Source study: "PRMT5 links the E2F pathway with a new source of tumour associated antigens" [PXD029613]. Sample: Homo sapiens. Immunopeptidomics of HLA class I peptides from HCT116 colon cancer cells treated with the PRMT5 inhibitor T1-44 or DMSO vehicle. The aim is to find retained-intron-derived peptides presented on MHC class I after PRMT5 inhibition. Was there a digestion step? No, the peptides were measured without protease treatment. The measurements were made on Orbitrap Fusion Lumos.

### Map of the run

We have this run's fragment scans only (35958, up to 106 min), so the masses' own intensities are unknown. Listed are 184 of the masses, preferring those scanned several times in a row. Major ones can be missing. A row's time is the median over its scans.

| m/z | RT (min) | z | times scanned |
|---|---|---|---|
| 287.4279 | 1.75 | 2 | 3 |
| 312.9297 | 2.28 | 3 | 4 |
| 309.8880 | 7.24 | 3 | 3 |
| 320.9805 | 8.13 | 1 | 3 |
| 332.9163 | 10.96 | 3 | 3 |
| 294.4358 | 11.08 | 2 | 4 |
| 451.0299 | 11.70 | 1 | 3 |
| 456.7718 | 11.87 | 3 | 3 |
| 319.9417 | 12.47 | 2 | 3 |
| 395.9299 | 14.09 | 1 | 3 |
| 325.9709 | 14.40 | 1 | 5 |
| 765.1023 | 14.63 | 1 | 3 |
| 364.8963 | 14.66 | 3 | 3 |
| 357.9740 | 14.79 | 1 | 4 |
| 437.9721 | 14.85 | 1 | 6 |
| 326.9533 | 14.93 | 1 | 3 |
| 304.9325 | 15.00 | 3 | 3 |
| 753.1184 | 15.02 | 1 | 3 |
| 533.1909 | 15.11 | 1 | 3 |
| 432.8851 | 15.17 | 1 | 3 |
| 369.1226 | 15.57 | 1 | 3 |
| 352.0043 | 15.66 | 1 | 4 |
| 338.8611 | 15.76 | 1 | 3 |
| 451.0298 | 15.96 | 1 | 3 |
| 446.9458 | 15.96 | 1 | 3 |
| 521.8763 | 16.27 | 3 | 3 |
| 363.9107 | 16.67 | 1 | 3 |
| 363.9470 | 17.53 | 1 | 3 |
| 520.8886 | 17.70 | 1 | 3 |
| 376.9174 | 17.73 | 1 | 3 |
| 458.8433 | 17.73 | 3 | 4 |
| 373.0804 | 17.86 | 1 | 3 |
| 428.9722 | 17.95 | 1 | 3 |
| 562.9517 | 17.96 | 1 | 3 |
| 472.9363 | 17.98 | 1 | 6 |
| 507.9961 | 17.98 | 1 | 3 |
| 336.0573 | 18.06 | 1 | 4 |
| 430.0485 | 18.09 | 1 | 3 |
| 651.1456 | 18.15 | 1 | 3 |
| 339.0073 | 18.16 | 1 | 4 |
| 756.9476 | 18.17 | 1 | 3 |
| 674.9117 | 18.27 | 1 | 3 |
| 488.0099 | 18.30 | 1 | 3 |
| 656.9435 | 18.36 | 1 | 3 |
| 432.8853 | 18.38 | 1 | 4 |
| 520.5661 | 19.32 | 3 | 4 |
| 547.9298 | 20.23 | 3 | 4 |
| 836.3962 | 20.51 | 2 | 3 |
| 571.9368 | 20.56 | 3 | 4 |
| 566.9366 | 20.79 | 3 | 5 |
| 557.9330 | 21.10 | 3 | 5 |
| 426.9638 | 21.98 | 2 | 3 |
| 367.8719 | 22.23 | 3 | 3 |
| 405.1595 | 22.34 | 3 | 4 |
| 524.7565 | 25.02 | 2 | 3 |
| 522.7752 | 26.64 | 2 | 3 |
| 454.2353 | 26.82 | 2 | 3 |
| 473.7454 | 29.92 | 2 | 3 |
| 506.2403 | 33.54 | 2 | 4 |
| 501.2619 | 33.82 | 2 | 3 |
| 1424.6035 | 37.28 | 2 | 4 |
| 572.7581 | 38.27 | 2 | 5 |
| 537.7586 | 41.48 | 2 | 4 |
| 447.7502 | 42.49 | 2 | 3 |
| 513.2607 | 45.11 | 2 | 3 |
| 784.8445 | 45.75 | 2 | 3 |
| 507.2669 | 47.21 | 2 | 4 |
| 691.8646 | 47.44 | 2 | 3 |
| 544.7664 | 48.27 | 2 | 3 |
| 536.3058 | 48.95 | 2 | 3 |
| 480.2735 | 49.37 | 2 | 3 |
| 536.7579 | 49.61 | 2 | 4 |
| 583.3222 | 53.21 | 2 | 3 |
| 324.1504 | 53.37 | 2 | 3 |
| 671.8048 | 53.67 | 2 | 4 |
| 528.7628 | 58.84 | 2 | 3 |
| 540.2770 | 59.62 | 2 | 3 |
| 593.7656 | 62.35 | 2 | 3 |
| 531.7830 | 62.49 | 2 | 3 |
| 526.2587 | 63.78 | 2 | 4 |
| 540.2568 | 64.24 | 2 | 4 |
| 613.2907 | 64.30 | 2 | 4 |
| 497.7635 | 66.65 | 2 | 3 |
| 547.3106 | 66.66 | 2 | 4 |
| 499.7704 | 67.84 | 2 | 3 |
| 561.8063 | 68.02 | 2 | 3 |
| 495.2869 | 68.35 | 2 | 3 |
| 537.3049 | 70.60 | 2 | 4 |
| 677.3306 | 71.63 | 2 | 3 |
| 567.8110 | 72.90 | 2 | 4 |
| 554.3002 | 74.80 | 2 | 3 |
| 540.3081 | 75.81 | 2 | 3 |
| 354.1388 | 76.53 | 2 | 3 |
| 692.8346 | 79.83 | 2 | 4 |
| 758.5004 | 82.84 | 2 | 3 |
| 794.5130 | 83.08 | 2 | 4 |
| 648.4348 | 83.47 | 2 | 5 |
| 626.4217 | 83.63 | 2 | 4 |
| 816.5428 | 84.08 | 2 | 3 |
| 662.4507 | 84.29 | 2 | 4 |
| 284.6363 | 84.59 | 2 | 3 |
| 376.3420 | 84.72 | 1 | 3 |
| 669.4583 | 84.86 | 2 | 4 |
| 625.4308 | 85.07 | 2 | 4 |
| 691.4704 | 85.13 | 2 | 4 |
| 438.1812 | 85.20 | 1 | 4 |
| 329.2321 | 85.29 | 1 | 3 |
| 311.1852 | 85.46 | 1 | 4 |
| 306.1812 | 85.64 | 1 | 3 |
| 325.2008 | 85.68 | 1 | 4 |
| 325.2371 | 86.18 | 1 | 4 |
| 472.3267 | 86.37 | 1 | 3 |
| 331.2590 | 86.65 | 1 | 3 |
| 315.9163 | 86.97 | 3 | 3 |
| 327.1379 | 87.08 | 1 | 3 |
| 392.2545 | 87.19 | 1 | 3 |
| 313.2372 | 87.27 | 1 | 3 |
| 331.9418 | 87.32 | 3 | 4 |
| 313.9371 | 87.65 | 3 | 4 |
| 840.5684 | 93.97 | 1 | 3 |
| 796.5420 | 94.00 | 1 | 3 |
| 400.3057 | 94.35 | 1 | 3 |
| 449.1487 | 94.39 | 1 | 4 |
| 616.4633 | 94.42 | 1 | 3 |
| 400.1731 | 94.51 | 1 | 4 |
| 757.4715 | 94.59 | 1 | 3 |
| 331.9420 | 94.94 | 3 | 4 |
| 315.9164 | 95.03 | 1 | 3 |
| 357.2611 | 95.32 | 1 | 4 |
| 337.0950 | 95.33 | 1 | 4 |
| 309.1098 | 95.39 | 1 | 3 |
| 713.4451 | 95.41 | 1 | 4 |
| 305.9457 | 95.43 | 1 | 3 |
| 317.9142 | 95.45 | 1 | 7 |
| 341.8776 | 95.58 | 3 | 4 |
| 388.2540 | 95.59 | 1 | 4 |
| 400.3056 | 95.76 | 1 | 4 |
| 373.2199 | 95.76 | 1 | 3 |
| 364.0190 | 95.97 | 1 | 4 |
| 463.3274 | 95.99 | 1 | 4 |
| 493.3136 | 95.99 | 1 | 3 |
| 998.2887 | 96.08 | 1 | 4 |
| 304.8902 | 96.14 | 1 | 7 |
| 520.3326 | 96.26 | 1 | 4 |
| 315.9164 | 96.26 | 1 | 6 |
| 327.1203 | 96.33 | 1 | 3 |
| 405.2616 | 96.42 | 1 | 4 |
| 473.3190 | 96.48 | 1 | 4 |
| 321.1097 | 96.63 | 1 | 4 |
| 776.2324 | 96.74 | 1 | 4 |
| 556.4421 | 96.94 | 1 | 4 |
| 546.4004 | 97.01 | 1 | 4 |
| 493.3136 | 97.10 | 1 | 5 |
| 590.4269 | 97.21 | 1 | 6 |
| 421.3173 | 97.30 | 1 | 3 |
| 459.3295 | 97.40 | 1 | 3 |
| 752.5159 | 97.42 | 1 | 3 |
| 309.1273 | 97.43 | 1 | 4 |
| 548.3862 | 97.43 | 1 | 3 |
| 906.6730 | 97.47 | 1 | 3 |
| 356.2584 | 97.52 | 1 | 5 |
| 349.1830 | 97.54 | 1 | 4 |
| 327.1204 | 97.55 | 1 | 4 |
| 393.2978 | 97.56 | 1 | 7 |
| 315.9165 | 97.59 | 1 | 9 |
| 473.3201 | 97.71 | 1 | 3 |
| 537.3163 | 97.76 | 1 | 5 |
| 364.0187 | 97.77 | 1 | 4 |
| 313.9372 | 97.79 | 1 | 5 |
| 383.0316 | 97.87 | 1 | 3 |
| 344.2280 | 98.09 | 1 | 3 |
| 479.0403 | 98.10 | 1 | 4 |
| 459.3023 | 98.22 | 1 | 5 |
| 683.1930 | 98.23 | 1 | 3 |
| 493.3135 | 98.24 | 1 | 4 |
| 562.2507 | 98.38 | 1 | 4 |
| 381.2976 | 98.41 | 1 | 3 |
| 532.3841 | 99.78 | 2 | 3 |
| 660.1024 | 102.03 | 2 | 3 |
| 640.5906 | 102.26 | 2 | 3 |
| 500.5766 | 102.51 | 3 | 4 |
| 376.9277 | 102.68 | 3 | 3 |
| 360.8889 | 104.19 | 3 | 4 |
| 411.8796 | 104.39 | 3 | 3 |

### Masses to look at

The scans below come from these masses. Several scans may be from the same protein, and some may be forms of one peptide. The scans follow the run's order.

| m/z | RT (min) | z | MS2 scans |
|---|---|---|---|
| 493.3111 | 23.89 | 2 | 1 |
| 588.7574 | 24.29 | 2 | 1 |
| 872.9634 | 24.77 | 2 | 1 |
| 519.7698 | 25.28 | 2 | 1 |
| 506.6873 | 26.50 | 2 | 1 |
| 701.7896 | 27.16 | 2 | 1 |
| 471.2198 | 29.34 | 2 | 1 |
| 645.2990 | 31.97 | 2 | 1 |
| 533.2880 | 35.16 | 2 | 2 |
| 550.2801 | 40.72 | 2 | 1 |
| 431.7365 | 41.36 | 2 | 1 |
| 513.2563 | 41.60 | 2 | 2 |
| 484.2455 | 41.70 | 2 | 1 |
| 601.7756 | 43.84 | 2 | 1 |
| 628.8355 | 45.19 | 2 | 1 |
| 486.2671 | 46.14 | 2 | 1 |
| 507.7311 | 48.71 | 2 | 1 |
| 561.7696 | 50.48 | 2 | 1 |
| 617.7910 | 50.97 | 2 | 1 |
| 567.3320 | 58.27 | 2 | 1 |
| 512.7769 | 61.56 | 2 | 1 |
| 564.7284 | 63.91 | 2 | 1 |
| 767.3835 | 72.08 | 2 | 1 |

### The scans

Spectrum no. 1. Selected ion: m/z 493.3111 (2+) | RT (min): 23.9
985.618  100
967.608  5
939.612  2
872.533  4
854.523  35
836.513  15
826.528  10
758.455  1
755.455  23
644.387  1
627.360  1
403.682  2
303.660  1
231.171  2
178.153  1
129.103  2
Annotated peaks: 231.17: y2, 627.36: b6, 755.46: b7, 854.52: b8, 836.51: b8-H2O, 826.53: a8, 985.62: precursor
Match: VREKGGKVL (0.50) / LRQTAGKVL (0.40)
The evidence is split between these peptides.
Source protein: Dual specificity protein phosphatase 5 (DUSP5, Q16690), if the peptide is right

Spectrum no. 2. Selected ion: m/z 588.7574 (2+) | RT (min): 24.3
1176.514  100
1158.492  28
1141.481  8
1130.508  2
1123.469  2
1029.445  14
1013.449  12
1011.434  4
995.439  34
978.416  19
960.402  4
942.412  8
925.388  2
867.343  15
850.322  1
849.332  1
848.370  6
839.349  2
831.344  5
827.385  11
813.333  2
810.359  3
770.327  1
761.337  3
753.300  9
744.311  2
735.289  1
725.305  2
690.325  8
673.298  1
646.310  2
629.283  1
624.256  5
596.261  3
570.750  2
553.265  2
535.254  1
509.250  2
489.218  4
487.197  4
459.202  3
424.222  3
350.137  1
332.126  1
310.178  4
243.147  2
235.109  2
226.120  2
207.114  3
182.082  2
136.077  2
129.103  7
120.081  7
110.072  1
Annotated peaks: 182.08: y1, 310.18: y2, 424.22: y3, 553.27: y4, 690.33: y5, 827.39: y6, 942.41: y7, 1029.45: y8, 235.11: b2, 350.14: b3, 487.20: b4, 624.26: b5, 753.30: b6, 867.34: b7, 995.44: b8, 535.25: y4-H2O, 673.30: y5-NH3, 810.36: y6-NH3, 925.39: y7-NH3, 1011.43: y8-H2O, 332.13: b3-H2O, 735.29: b6-H2O, 849.33: b7-H2O, 850.32: b7-NH3, 978.42: b8-NH3, 489.22: b8-H2O++, 207.11: a2, 459.20: a4, 596.26: a5, 725.31: a6, 839.35: a7, 1176.51: precursor, 243.15: internal NK, 509.25: internal HENK, 110.07: immonium H, 120.08: immonium F, 136.08: immonium Y
Match: FSDHHENKY (0.99)
Source protein: Short transient receptor potential channel 4-associated protein (TRPC4AP, Q8TEL6)

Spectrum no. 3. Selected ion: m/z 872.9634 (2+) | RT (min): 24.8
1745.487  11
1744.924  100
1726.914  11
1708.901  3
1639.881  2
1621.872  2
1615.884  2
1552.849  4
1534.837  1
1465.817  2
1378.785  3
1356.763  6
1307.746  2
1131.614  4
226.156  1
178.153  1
Annotated peaks: 1131.61: y12, 1356.76: y14, 1615.88: y17, 1307.75: b13, 1378.79: b14, 1465.82: b15, 1552.85: b16, 1639.88: b17, 1534.84: b16-H2O, 1621.87: b17-H2O, 1744.92: precursor
Match: EGTTPKPKRAAVAASSSS (0.90)
Source protein: Large ribosomal subunit protein eL37 (RPL37, P61927)

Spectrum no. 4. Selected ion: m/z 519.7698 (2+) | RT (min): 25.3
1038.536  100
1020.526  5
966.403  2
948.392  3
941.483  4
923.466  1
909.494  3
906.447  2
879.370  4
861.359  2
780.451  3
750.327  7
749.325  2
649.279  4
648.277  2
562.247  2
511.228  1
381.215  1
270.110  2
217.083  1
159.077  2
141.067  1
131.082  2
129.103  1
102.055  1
Annotated peaks: 381.22: y4, 780.45: y7, 909.49: y8, 923.47: b8, 906.45: b8-NH3, 102.06: a1, 1038.54: precursor
Match: EERRSPPAP (0.90)
Source protein: Fos-related antigen 2 (FOSL2, P15408)

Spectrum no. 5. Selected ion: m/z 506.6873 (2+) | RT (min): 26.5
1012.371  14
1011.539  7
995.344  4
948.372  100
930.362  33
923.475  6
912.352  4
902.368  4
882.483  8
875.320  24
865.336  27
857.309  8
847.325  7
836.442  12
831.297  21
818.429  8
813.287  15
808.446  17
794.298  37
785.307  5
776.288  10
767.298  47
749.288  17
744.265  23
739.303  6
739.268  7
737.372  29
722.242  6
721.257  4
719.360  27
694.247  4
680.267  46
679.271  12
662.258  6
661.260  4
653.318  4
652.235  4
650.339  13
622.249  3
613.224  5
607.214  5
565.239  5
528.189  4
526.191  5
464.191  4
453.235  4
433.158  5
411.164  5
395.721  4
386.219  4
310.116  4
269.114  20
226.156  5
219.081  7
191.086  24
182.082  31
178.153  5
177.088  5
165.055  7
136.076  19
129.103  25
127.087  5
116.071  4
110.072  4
Annotated peaks: 182.08: y1, 269.11: y2, 622.25: y5, 679.27: y6, 794.30: y7, 865.34: y8, 219.08: b2, 528.19: b5, 744.27: b7, 831.30: b8, 661.26: y6-H2O, 776.29: y7-H2O, 847.33: y8-H2O, 464.19: b5-CH4SO, 565.24: b6-CH4SO, 680.27: b7-CH4SO, 767.30: b8-CH4SO, 813.29: b8-H2O, 191.09: a2, 1012.37: precursor, 310.12: internal DGH, 411.16: internal DGHT, 110.07: immonium H, 136.08: immonium Y
Match: M[Oxidation]ADGHTDSY (0.99)
Source protein: Liprin-alpha-1 (PPFIA1, Q13136)

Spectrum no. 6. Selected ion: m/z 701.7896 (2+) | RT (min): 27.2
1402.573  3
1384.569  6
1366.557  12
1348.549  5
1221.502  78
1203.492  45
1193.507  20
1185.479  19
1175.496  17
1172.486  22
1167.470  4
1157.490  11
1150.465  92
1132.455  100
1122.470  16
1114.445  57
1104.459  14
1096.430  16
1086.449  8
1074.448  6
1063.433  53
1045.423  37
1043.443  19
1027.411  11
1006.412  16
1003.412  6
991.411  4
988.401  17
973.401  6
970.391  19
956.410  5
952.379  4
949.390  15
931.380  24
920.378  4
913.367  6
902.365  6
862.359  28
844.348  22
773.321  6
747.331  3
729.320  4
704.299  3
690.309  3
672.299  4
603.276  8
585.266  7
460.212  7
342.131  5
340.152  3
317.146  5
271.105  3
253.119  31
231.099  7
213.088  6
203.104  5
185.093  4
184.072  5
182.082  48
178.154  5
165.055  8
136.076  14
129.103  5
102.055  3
Annotated peaks: 182.08: y1, 253.12: y2, 340.15: y3, 956.41: y10, 1043.44: y11, 1172.49: y12, 231.10: b2, 603.28: b5, 690.31: b6, 747.33: b7, 862.36: b8, 949.39: b9, 1006.41: b10, 1063.43: b11, 1150.47: b12, 1221.50: b13, 213.09: b2-H2O, 342.13: b3-H2O, 585.27: b5-H2O, 672.30: b6-H2O, 729.32: b7-H2O, 844.35: b8-H2O, 931.38: b9-H2O, 988.40: b10-H2O, 1045.42: b11-H2O, 1132.46: b12-H2O, 1203.49: b13-H2O, 102.06: a1, 203.10: a2, 1122.47: a12, 1193.51: a13, 1402.57: precursor, 136.08: immonium Y
Match: ETESRSGDSGGSAY (0.99)
Source protein: Sorting nexin-17 (SNX17, Q15036)

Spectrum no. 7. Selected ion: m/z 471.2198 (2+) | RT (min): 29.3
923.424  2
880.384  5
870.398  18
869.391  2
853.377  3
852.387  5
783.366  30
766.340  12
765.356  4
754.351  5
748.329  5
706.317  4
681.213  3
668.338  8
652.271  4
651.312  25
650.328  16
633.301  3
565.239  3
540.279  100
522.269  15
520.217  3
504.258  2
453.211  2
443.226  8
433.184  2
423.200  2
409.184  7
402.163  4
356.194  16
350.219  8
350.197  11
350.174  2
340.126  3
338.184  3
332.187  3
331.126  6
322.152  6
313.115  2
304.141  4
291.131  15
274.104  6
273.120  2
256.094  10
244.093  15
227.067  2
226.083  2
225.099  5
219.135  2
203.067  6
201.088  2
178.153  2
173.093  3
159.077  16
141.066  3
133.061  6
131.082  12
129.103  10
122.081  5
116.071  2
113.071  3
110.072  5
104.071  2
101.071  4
Annotated peaks: 219.14: y2, 356.19: y3, 443.23: y4, 540.28: y5, 668.34: y6, 783.37: y7, 870.40: y8, 159.08: b2, 274.10: b3, 402.16: b4, 338.18: y3-H2O, 522.27: y5-H2O, 650.33: y6-H2O, 651.31: y6-NH3, 765.36: y7-H2O, 766.34: y7-NH3, 852.39: y8-H2O, 853.38: y8-NH3, 141.07: b2-H2O, 256.09: b3-H2O, 131.08: a2, 203.07: internal SD, 225.10: internal SH, 244.09: internal DQ, 304.14: internal PSH-H2O, 313.12: internal SDQ-H2O, 322.15: internal PSH, 331.13: internal SDQ, 409.18: internal PSHS, 101.07: immonium Q, 110.07: immonium H
Match: ASDQPSHSL (0.99)
Source protein: Partitioning defective 3 homolog (PARD3, Q8TEW0)

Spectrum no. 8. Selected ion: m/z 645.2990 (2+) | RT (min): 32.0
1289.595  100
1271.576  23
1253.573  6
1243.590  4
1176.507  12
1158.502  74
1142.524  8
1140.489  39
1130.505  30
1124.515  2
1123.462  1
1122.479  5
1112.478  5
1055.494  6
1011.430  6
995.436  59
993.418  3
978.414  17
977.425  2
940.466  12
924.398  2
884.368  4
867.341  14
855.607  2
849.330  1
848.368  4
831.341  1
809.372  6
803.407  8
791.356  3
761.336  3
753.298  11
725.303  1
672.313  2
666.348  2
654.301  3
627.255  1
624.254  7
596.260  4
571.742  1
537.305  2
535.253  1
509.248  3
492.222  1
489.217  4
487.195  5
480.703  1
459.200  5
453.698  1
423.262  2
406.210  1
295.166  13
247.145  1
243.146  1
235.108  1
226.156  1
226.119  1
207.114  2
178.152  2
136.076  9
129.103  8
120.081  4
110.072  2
Compared with scan 2, this peptide measures about 113.08 Da heavier. The peaks in common include scan 2's b2, b4, b5, b6, b7 and b8. Shifted by that mass: scan 2's y1 to 295.17 (y2 here), y2 to 423.26 (y3 here), y3 to 537.31 (y4 here), y4 to 666.35 (y5 here), y5 to 803.41 (y6 here).
Annotated peaks: 295.17: y2, 423.26: y3, 537.31: y4, 666.35: y5, 803.41: y6, 940.47: y7, 1055.49: y8, 1142.52: y9, 235.11: b2, 487.20: b4, 624.25: b5, 753.30: b6, 867.34: b7, 995.44: b8, 1158.50: b9, 1124.52: y9-H2O, 849.33: b7-H2O, 977.43: b8-H2O, 978.41: b8-NH3, 489.22: b8-H2O++, 1140.49: b9-H2O, 207.11: a2, 459.20: a4, 596.26: a5, 725.30: a6, 1130.51: a9, 1289.60: precursor, 243.15: internal NK, 406.21: internal NKY, 509.25: internal HENK, 535.25: internal ENKY, 110.07: immonium H, 120.08: immonium F, 136.08: immonium Y
Match: FSDHHENKYL (0.99)
Source protein: Short transient receptor potential channel 4-associated protein (TRPC4AP, Q8TEL6)

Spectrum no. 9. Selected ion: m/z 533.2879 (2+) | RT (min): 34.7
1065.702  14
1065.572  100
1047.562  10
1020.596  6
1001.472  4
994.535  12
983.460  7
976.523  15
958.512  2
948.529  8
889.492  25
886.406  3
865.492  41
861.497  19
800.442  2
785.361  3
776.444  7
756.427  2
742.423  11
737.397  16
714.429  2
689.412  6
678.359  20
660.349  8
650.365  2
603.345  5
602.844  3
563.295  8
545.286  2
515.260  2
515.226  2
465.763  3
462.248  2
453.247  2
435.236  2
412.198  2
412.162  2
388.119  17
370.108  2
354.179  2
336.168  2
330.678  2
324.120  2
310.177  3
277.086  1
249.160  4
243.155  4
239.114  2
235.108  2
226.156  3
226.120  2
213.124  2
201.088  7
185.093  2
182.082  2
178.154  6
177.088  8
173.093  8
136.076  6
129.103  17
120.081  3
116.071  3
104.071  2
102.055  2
Annotated peaks: 177.09: y2, 650.37: y6, 737.40: y7, 865.49: y8, 994.54: y9, 201.09: b2, 742.42: b7, 889.49: b8, 976.52: b9, 958.51: b9-H2O, 173.09: a2, 714.43: a7, 861.50: a8, 948.53: a9, 1065.57: precursor, 102.06: immonium E, 120.08: immonium F
Match: AEKSRGLFSA (0.99)
Source protein: Zinc finger Ran-binding domain-containing protein 2 (ZRANB2, O95218)

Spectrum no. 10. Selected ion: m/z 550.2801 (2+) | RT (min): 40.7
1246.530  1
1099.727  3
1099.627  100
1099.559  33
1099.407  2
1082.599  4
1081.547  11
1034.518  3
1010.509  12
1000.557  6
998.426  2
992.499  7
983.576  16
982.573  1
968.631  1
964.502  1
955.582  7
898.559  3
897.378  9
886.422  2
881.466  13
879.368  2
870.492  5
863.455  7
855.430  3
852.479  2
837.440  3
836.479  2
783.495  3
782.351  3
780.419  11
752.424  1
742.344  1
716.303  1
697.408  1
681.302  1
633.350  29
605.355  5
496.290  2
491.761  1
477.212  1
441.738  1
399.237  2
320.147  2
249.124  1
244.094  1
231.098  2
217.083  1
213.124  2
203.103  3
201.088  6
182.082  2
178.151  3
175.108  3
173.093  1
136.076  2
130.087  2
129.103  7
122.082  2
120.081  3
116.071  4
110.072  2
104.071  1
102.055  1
Annotated peaks: 320.15: y3, 399.24: b3, 496.29: b4, 633.35: b5, 780.42: b6, 881.47: b7, 1010.51: b8, 201.09: y2-H2O, 863.46: b7-H2O, 992.50: b8-H2O, 605.36: a5, 752.42: a6, 1099.56: precursor, 102.06: immonium E, 110.07: immonium H, 120.08: immonium F
Match: RELPHFTEA (0.99)
Source protein: Centrosome-associated protein ALMS1 (ALMS1, Q8TCU4)

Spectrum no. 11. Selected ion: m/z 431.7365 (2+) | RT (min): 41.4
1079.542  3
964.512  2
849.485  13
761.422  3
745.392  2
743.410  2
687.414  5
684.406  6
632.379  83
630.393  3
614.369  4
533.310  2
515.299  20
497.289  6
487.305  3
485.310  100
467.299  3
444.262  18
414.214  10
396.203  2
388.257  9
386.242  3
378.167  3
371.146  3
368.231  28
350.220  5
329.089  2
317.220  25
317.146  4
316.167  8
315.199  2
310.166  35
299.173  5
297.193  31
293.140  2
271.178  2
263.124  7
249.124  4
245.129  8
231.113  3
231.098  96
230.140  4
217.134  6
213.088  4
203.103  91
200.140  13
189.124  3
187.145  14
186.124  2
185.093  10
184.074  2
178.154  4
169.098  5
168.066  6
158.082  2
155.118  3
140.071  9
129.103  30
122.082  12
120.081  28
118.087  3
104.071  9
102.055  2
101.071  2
Annotated peaks: 118.09: y1, 189.12: y2, 317.22: y3, 388.26: y4, 485.31: y5, 632.38: y6, 761.42: y7, 231.10: b2, 378.17: b3, 745.39: b7, 743.41: y7-H2O, 213.09: b2-H2O, 203.10: a2, 169.10: internal PA, 200.14: internal AK, 217.13: internal FP-CO, 245.13: internal FP, 271.18: internal AKA, 297.19: internal PAK, 316.17: internal FPA, 368.23: internal PAKA, 444.26: internal FPAK, 102.06: immonium E, 120.08: immonium F
Match: TEFPAKAV (0.99)
Source protein: Transcription factor AP-2-delta (TFAP2D, Q7Z6R9) (or a close relative)

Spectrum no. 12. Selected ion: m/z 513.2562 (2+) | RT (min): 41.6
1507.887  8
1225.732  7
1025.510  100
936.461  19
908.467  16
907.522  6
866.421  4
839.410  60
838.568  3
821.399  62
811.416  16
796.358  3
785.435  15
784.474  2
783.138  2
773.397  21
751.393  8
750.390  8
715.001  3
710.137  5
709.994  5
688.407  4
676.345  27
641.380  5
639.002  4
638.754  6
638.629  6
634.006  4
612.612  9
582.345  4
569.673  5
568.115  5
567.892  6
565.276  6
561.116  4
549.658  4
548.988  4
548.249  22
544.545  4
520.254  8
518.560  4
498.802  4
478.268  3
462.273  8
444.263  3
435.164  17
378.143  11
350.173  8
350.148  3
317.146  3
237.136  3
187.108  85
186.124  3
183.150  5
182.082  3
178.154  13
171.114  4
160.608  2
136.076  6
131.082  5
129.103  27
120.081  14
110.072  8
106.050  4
Annotated peaks: 187.11: y2, 350.17: y3, 478.27: y4, 785.44: y7, 378.14: b3, 435.16: b4, 548.25: b5, 676.35: b6, 839.41: b7, 936.46: b8, 821.40: b7-H2O, 350.15: a3, 520.25: a5, 811.42: a7, 908.47: a8, 1025.51: precursor, 171.11: internal GL, 462.27: internal GLKY, 110.07: immonium H, 136.08: immonium Y
Match: [Gln->pyro-Glu]-QEHGLKYPA (0.99)
Source protein: Large ribosomal subunit protein bL20m (MRPL20, Q9BYC9)

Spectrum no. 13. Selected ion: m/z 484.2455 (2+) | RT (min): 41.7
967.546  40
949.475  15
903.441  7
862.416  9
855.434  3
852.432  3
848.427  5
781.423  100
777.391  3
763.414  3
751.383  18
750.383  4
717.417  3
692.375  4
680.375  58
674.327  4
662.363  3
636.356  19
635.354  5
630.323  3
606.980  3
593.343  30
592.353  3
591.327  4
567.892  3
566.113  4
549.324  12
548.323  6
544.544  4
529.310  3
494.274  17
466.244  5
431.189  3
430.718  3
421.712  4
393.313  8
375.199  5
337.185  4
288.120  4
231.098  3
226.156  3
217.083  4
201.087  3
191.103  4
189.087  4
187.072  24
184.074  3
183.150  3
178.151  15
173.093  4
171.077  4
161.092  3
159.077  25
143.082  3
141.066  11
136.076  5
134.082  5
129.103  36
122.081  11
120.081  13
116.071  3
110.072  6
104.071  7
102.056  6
Annotated peaks: 191.10: y2, 494.27: y4, 593.34: y5, 680.38: y6, 781.42: y7, 187.07: b2, 288.12: b3, 630.32: b6, 777.39: b7, 173.09: y2-H2O, 662.36: y6-H2O, 763.41: y7-H2O, 430.72: b8-H2O++, 159.08: a2, 161.09: internal TS-CO, 171.08: internal TS-H2O, 189.09: internal TS, 231.10: internal ET, 102.06: immonium E, 120.08: immonium F
Match: GETSVRFTA (0.99)
Source protein: E3 ubiquitin-protein ligase HUWE1 (HUWE1, Q7Z6Z7)

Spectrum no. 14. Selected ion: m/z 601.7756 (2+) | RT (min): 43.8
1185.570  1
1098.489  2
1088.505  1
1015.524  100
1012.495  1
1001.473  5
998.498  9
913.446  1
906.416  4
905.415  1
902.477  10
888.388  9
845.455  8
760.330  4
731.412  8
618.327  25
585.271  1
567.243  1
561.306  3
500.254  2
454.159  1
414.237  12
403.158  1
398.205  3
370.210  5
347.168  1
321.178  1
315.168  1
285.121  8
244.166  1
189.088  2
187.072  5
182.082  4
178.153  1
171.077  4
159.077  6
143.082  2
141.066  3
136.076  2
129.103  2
Annotated peaks: 182.08: y1, 760.33: y6, 888.39: y7, 1001.47: y8, 1088.51: y9, 315.17: b3, 136.08: immonium Y
Match: NSLQDRYGSY (0.90)
Source protein: ADP-ribosylation factor GTPase-activating protein 2 (ARFGAP2, Q8N6H7)

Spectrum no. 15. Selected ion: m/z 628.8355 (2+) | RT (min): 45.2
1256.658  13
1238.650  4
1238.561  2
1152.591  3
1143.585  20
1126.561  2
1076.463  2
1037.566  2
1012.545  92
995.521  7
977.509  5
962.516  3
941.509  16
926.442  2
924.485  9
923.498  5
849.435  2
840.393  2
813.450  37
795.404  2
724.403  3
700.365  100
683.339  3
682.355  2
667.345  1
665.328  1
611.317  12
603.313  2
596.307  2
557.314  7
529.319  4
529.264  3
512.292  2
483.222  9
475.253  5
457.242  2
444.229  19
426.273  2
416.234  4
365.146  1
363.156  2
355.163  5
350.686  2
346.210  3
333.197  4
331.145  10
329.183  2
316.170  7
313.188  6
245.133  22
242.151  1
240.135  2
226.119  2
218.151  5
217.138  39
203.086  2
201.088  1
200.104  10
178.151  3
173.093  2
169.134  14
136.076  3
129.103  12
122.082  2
Annotated peaks: 218.15: y2, 346.21: y3, 475.25: y4, 603.31: y5, 700.37: y6, 350.69: y6++, 813.45: y7, 941.51: y8, 1012.55: y9, 1143.59: y10, 245.13: b2, 316.17: b3, 444.23: b4, 557.31: b5, 329.18: y3-NH3, 457.24: y4-H2O, 682.36: y6-H2O, 683.34: y6-NH3, 923.50: y8-H2O, 924.49: y8-NH3, 995.52: y9-NH3, 1126.56: y10-NH3, 217.14: a2, 416.23: a4, 529.32: a5, 200.10: internal AQ, 203.09: internal MA, 226.12: internal PQ, 242.15: internal QL, 313.19: internal AQL, 331.15: internal MAQ, 355.16: internal PQE, 483.22: internal PQEQ, 611.32: internal PQEQK
Match: IMAQLPQEQKA (0.99)
Source protein: Catenin alpha-1 (CTNNA1, P35221)

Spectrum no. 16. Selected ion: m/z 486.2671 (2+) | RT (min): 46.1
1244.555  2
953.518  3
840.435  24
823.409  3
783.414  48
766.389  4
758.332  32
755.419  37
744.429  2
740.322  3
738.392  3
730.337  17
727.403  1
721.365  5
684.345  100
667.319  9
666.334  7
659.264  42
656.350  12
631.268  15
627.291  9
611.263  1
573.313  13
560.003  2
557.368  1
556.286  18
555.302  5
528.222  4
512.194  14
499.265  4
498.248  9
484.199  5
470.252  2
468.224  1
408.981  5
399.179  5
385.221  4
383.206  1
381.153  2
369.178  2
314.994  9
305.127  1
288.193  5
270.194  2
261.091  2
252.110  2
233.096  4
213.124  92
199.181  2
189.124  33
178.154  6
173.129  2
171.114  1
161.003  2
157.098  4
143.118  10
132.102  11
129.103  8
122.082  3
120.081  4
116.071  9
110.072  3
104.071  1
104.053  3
Annotated peaks: 132.10: y1, 189.12: y2, 288.19: y3, 270.19: b2, 385.22: b3, 499.27: b4, 556.29: b5, 684.35: b6, 783.41: b7, 840.44: b8, 171.11: y2-H2O, 666.33: b6-H2O, 667.32: b6-NH3, 766.39: b7-NH3, 383.21: b7-H2O++, 823.41: b8-NH3, 656.35: a6, 755.42: a7
Match: RLDNGQVGL (0.99)
Source protein: Protein kinase C and casein kinase substrate in neurons protein 2 (PACSIN2, Q9UNF0)

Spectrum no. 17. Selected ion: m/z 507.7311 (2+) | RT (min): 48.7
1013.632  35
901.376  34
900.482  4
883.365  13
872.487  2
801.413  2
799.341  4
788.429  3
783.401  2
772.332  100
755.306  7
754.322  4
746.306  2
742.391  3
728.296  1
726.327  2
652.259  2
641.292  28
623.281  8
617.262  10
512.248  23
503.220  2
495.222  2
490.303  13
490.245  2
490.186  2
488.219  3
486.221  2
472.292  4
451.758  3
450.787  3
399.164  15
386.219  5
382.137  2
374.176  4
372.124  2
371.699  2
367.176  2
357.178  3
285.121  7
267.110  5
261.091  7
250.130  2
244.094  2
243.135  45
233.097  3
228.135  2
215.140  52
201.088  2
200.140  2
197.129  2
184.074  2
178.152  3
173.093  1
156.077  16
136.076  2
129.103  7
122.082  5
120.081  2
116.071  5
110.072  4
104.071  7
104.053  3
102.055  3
Annotated peaks: 156.08: y1, 285.12: y2, 399.16: y3, 512.25: y4, 641.29: y5, 772.33: y6, 901.38: y7, 243.14: b2, 374.18: b3, 503.22: b4, 267.11: y2-H2O, 382.14: y3-NH3, 495.22: y4-NH3, 623.28: y5-H2O, 754.32: y6-H2O, 755.31: y6-NH3, 883.37: y7-H2O, 215.14: a2, 200.14: internal LN-CO, 228.14: internal LN, 233.10: internal EM-CO, 244.09: internal NE, 261.09: internal EM, 357.18: internal ELN, 486.22: internal ELNE, 488.22: internal MELN, 102.06: immonium E, 104.05: immonium M, 110.07: immonium H
Match: LEMELNEH (0.99)
Source protein: Prefoldin subunit 2 (PFDN2, Q9UHV9)

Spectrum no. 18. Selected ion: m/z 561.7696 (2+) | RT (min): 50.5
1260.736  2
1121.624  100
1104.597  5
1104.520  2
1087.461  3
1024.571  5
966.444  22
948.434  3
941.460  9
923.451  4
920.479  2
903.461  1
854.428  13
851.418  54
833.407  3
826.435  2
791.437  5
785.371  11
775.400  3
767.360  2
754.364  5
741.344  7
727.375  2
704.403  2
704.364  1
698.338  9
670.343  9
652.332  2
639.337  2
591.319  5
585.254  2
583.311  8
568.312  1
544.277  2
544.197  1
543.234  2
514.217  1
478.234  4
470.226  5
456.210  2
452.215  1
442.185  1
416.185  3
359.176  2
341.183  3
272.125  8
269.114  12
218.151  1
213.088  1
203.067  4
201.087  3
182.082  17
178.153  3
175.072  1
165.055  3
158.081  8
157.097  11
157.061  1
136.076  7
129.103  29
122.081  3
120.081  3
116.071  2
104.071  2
Annotated peaks: 182.08: y1, 269.11: y2, 639.34: y5, 754.36: y6, 851.42: y7, 966.44: y8, 157.10: b2, 272.13: b3, 741.34: b7, 854.43: b8, 941.46: b9, 833.41: y7-H2O, 948.43: y8-H2O, 923.45: b9-H2O, 129.10: a2, 826.44: a8, 213.09: internal DP, 341.18: internal PDK, 456.21: internal DPDK, 470.23: internal PDKE, 583.31: internal PDKEL, 670.34: internal PDKELS, 136.08: immonium Y
Match: GVDPDKELSY (0.99)
Source protein: Cyclin-T1 (CCNT1, O60563)

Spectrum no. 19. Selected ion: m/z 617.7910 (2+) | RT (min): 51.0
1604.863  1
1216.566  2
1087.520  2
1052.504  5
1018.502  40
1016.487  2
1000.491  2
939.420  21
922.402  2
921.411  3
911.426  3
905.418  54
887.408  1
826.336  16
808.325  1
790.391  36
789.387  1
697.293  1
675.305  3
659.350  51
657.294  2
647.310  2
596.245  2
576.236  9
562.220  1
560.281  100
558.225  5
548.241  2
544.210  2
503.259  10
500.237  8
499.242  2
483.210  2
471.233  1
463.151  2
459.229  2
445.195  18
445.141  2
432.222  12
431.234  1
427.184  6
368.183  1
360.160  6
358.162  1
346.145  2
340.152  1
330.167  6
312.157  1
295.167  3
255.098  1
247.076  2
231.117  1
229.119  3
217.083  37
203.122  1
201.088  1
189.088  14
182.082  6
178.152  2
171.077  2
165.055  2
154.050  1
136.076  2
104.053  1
Annotated peaks: 432.22: y4, 503.26: y5, 560.28: y6, 659.35: y7, 790.39: y8, 905.42: y9, 1018.50: y10, 217.08: b2, 330.17: b3, 445.20: b4, 576.24: b5, 675.31: b6, 1016.49: b10, 201.09: y2-H2O, 887.41: y9-H2O, 1000.49: y10-H2O, 312.16: b3-H2O, 427.18: b4-H2O, 558.23: b5-H2O, 657.29: b6-H2O, 500.24: b10-NH3++, 189.09: a2, 548.24: a5, 647.31: a6, 203.12: internal MV-CO, 229.12: internal LD, 231.12: internal MV, 247.08: internal DM, 340.15: internal ELD-H2O, 346.15: internal DMV, 358.16: internal ELD, 360.16: internal LDM, 459.23: internal LDMV, 104.05: immonium M
Match: SELDMVGAGREA (0.99)
Source protein: Negative elongation factor A (NELFA, Q9H3P2)

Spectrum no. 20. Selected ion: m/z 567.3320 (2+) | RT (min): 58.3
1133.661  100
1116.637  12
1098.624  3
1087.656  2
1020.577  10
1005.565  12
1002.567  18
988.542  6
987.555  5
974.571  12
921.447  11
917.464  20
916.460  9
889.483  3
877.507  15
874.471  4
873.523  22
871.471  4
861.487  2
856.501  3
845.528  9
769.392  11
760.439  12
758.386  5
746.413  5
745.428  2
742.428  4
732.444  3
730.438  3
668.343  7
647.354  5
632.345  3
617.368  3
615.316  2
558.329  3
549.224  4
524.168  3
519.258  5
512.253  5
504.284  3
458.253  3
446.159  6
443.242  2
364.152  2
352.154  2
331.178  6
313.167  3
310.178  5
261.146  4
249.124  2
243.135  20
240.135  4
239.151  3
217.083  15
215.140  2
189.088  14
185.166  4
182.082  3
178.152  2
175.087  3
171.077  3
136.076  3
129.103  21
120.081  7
Annotated peaks: 261.15: y2, 730.44: y6, 877.51: y7, 1005.57: y8, 519.26: b4, 647.35: b5, 760.44: b6, 873.52: b7, 1002.57: b8, 243.14: y2-H2O, 987.56: y8-H2O, 988.54: y8-NH3, 239.15: b2-H2O, 240.14: b2-NH3, 742.43: b6-H2O, 856.50: b7-NH3, 732.44: a6, 845.53: a7, 974.57: a8, 558.33: precursor-H2O++, 1133.66: precursor, 504.28: internal FDKI, 120.08: immonium F
Match: KQFDKILEL (0.99)
Source protein: Retinaldehyde dehydrogenase 3 (ALDH1A3, P47895)

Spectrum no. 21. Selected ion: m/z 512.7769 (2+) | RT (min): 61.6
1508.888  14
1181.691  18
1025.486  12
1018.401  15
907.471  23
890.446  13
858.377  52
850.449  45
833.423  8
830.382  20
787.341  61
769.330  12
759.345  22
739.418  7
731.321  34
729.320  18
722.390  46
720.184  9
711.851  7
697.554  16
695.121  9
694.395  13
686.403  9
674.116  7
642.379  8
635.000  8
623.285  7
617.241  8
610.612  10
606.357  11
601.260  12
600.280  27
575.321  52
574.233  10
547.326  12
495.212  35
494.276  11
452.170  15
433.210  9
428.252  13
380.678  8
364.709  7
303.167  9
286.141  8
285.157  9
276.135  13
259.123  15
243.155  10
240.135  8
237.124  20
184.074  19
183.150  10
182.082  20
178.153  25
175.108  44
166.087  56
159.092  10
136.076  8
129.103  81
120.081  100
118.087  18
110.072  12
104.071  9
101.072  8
Annotated peaks: 118.09: y1, 175.11: y2, 303.17: y3, 428.25: b4, 575.32: b5, 722.39: b6, 850.45: b7, 907.47: b8, 285.16: y3-H2O, 286.14: y3-NH3, 433.21: y4-NH3, 833.42: b7-NH3, 890.45: b8-NH3, 547.33: a5, 694.40: a6, 101.07: immonium Q, 120.08: immonium F
Match: KVAEFFQGV (0.99)
Source protein: Drebrin (DBN1, Q16643)

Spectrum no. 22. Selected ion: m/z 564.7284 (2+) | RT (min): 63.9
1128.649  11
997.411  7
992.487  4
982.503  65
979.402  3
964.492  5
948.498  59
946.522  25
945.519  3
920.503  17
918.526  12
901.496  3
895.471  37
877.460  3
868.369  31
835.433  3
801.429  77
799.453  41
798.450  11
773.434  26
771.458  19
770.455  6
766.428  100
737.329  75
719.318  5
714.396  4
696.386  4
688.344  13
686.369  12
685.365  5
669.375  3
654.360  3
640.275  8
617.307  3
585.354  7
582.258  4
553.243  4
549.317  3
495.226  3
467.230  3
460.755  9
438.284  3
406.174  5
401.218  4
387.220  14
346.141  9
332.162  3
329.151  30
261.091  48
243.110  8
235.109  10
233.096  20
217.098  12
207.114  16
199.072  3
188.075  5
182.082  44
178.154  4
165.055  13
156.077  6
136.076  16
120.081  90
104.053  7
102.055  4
Annotated peaks: 156.08: y1, 243.11: y2, 406.17: y3, 553.24: y4, 640.28: y5, 737.33: y6, 868.37: y7, 997.41: y8, 261.09: b2, 719.32: y6-H2O, 979.40: y8-H2O, 233.10: a2, 332.16: internal PSF, 495.23: internal PSFY, 582.26: internal PSFYS, 102.06: immonium E, 104.05: immonium M, 120.08: immonium F, 136.08: immonium Y
Match: MEMPSFYSH (0.99)
Source protein: Double-stranded RNA-specific adenosine deaminase (ADAR, P55265)
Likely co-fragmented peptide: FSEPRAIFY (2+, m/z 565.29): 182.08: y1, 235.11: b2, 329.15: y2, 617.31: b5, 669.38: y5, 688.34: b6, 766.43: y6, 801.43: b7, 895.47: y7, 948.50: b8, 982.50: y8

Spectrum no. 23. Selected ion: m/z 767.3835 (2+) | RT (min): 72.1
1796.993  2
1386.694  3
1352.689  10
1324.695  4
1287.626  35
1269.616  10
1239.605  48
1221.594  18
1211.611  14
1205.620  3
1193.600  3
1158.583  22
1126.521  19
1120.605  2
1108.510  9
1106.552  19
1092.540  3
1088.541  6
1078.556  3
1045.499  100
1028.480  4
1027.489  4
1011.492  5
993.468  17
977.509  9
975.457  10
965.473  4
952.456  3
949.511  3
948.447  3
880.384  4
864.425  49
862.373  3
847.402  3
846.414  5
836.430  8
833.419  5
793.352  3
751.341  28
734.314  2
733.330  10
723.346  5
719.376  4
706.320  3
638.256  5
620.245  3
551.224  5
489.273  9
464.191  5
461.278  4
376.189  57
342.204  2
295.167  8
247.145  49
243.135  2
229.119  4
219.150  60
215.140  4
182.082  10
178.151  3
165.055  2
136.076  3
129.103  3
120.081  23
Annotated peaks: 182.08: y1, 295.17: y2, 719.38: y6, 833.42: y7, 948.45: y8, 1045.50: y9, 1158.58: y10, 1287.63: y11, 1386.69: y12, 247.15: b2, 376.19: b3, 489.27: b4, 952.46: b8, 1126.52: b10, 1239.61: b11, 1352.69: b12, 1027.49: y9-H2O, 1028.48: y9-NH3, 1269.62: y11-H2O, 1108.51: b10-H2O, 1221.59: b11-H2O, 219.15: a2, 461.28: a4, 1211.61: a11, 1324.70: a12, 215.14: internal EL-CO, 229.12: internal VE, 243.14: internal EL, 342.20: internal VEL, 464.19: internal PDNH, 551.22: internal PDNHS, 638.26: internal PDNHSS, 120.08: immonium F, 136.08: immonium Y
Match: FVELPDNHSSLIY (0.99)
Source protein: Trafficking protein particle complex subunit 3 (TRAPPC3, O43617)

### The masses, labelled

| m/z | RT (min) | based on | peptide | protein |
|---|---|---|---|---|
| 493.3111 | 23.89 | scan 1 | VREKGGKVL (only a guess) | DUSP5, if the peptide is right |
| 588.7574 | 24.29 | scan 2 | FSDHHENKY | TRPC4AP |
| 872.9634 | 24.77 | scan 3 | EGTTPKPKRAAVAASSSS | RPL37 |
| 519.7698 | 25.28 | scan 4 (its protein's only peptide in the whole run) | EERRSPPAP | FOSL2 (rests on one peptide) |
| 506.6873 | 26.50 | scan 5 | M[Oxidation]ADGHTDSY | PPFIA1 |
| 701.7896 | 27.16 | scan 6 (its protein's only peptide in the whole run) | ETESRSGDSGGSAY | SNX17 (rests on one peptide) |
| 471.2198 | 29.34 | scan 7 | ASDQPSHSL | PARD3 |
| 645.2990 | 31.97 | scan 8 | FSDHHENKYL | TRPC4AP |
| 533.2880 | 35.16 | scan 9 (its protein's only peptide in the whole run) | AEKSRGLFSA | ZRANB2 (rests on one peptide) |
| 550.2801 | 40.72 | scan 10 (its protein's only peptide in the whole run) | RELPHFTEA | ALMS1 (rests on one peptide) |
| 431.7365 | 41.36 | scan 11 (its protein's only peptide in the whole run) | TEFPAKAV | TFAP2D (or a close relative) (rests on one peptide) |
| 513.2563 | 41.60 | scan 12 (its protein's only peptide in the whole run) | [Gln->pyro-Glu]-QEHGLKYPA | MRPL20 (rests on one peptide) |
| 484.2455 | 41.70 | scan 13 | GETSVRFTA | HUWE1 |
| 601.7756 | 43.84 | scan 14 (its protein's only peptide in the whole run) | NSLQDRYGSY | ARFGAP2 (rests on one peptide) |
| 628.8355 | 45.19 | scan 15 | IMAQLPQEQKA | CTNNA1 |
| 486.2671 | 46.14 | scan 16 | RLDNGQVGL | PACSIN2 |
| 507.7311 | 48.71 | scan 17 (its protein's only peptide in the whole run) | LEMELNEH | PFDN2 (rests on one peptide) |
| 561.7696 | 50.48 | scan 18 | GVDPDKELSY | CCNT1 |
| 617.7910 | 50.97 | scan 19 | SELDMVGAGREA | NELFA |
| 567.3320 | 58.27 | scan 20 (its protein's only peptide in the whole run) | KQFDKILEL | ALDH1A3 (rests on one peptide) |
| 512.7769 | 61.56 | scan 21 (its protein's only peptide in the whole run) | KVAEFFQGV | DBN1 (rests on one peptide) |
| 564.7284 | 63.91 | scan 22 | MEMPSFYSH | ADAR |
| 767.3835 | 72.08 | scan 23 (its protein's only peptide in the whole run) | FVELPDNHSSLIY | TRAPPC3 (rests on one peptide) |

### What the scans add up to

- Scans 2 and 8: 2 peptides of Short transient receptor potential channel 4-associated protein (TRPC4AP, Q8TEL6). These scans cover residues 465-474 of its 797 residues.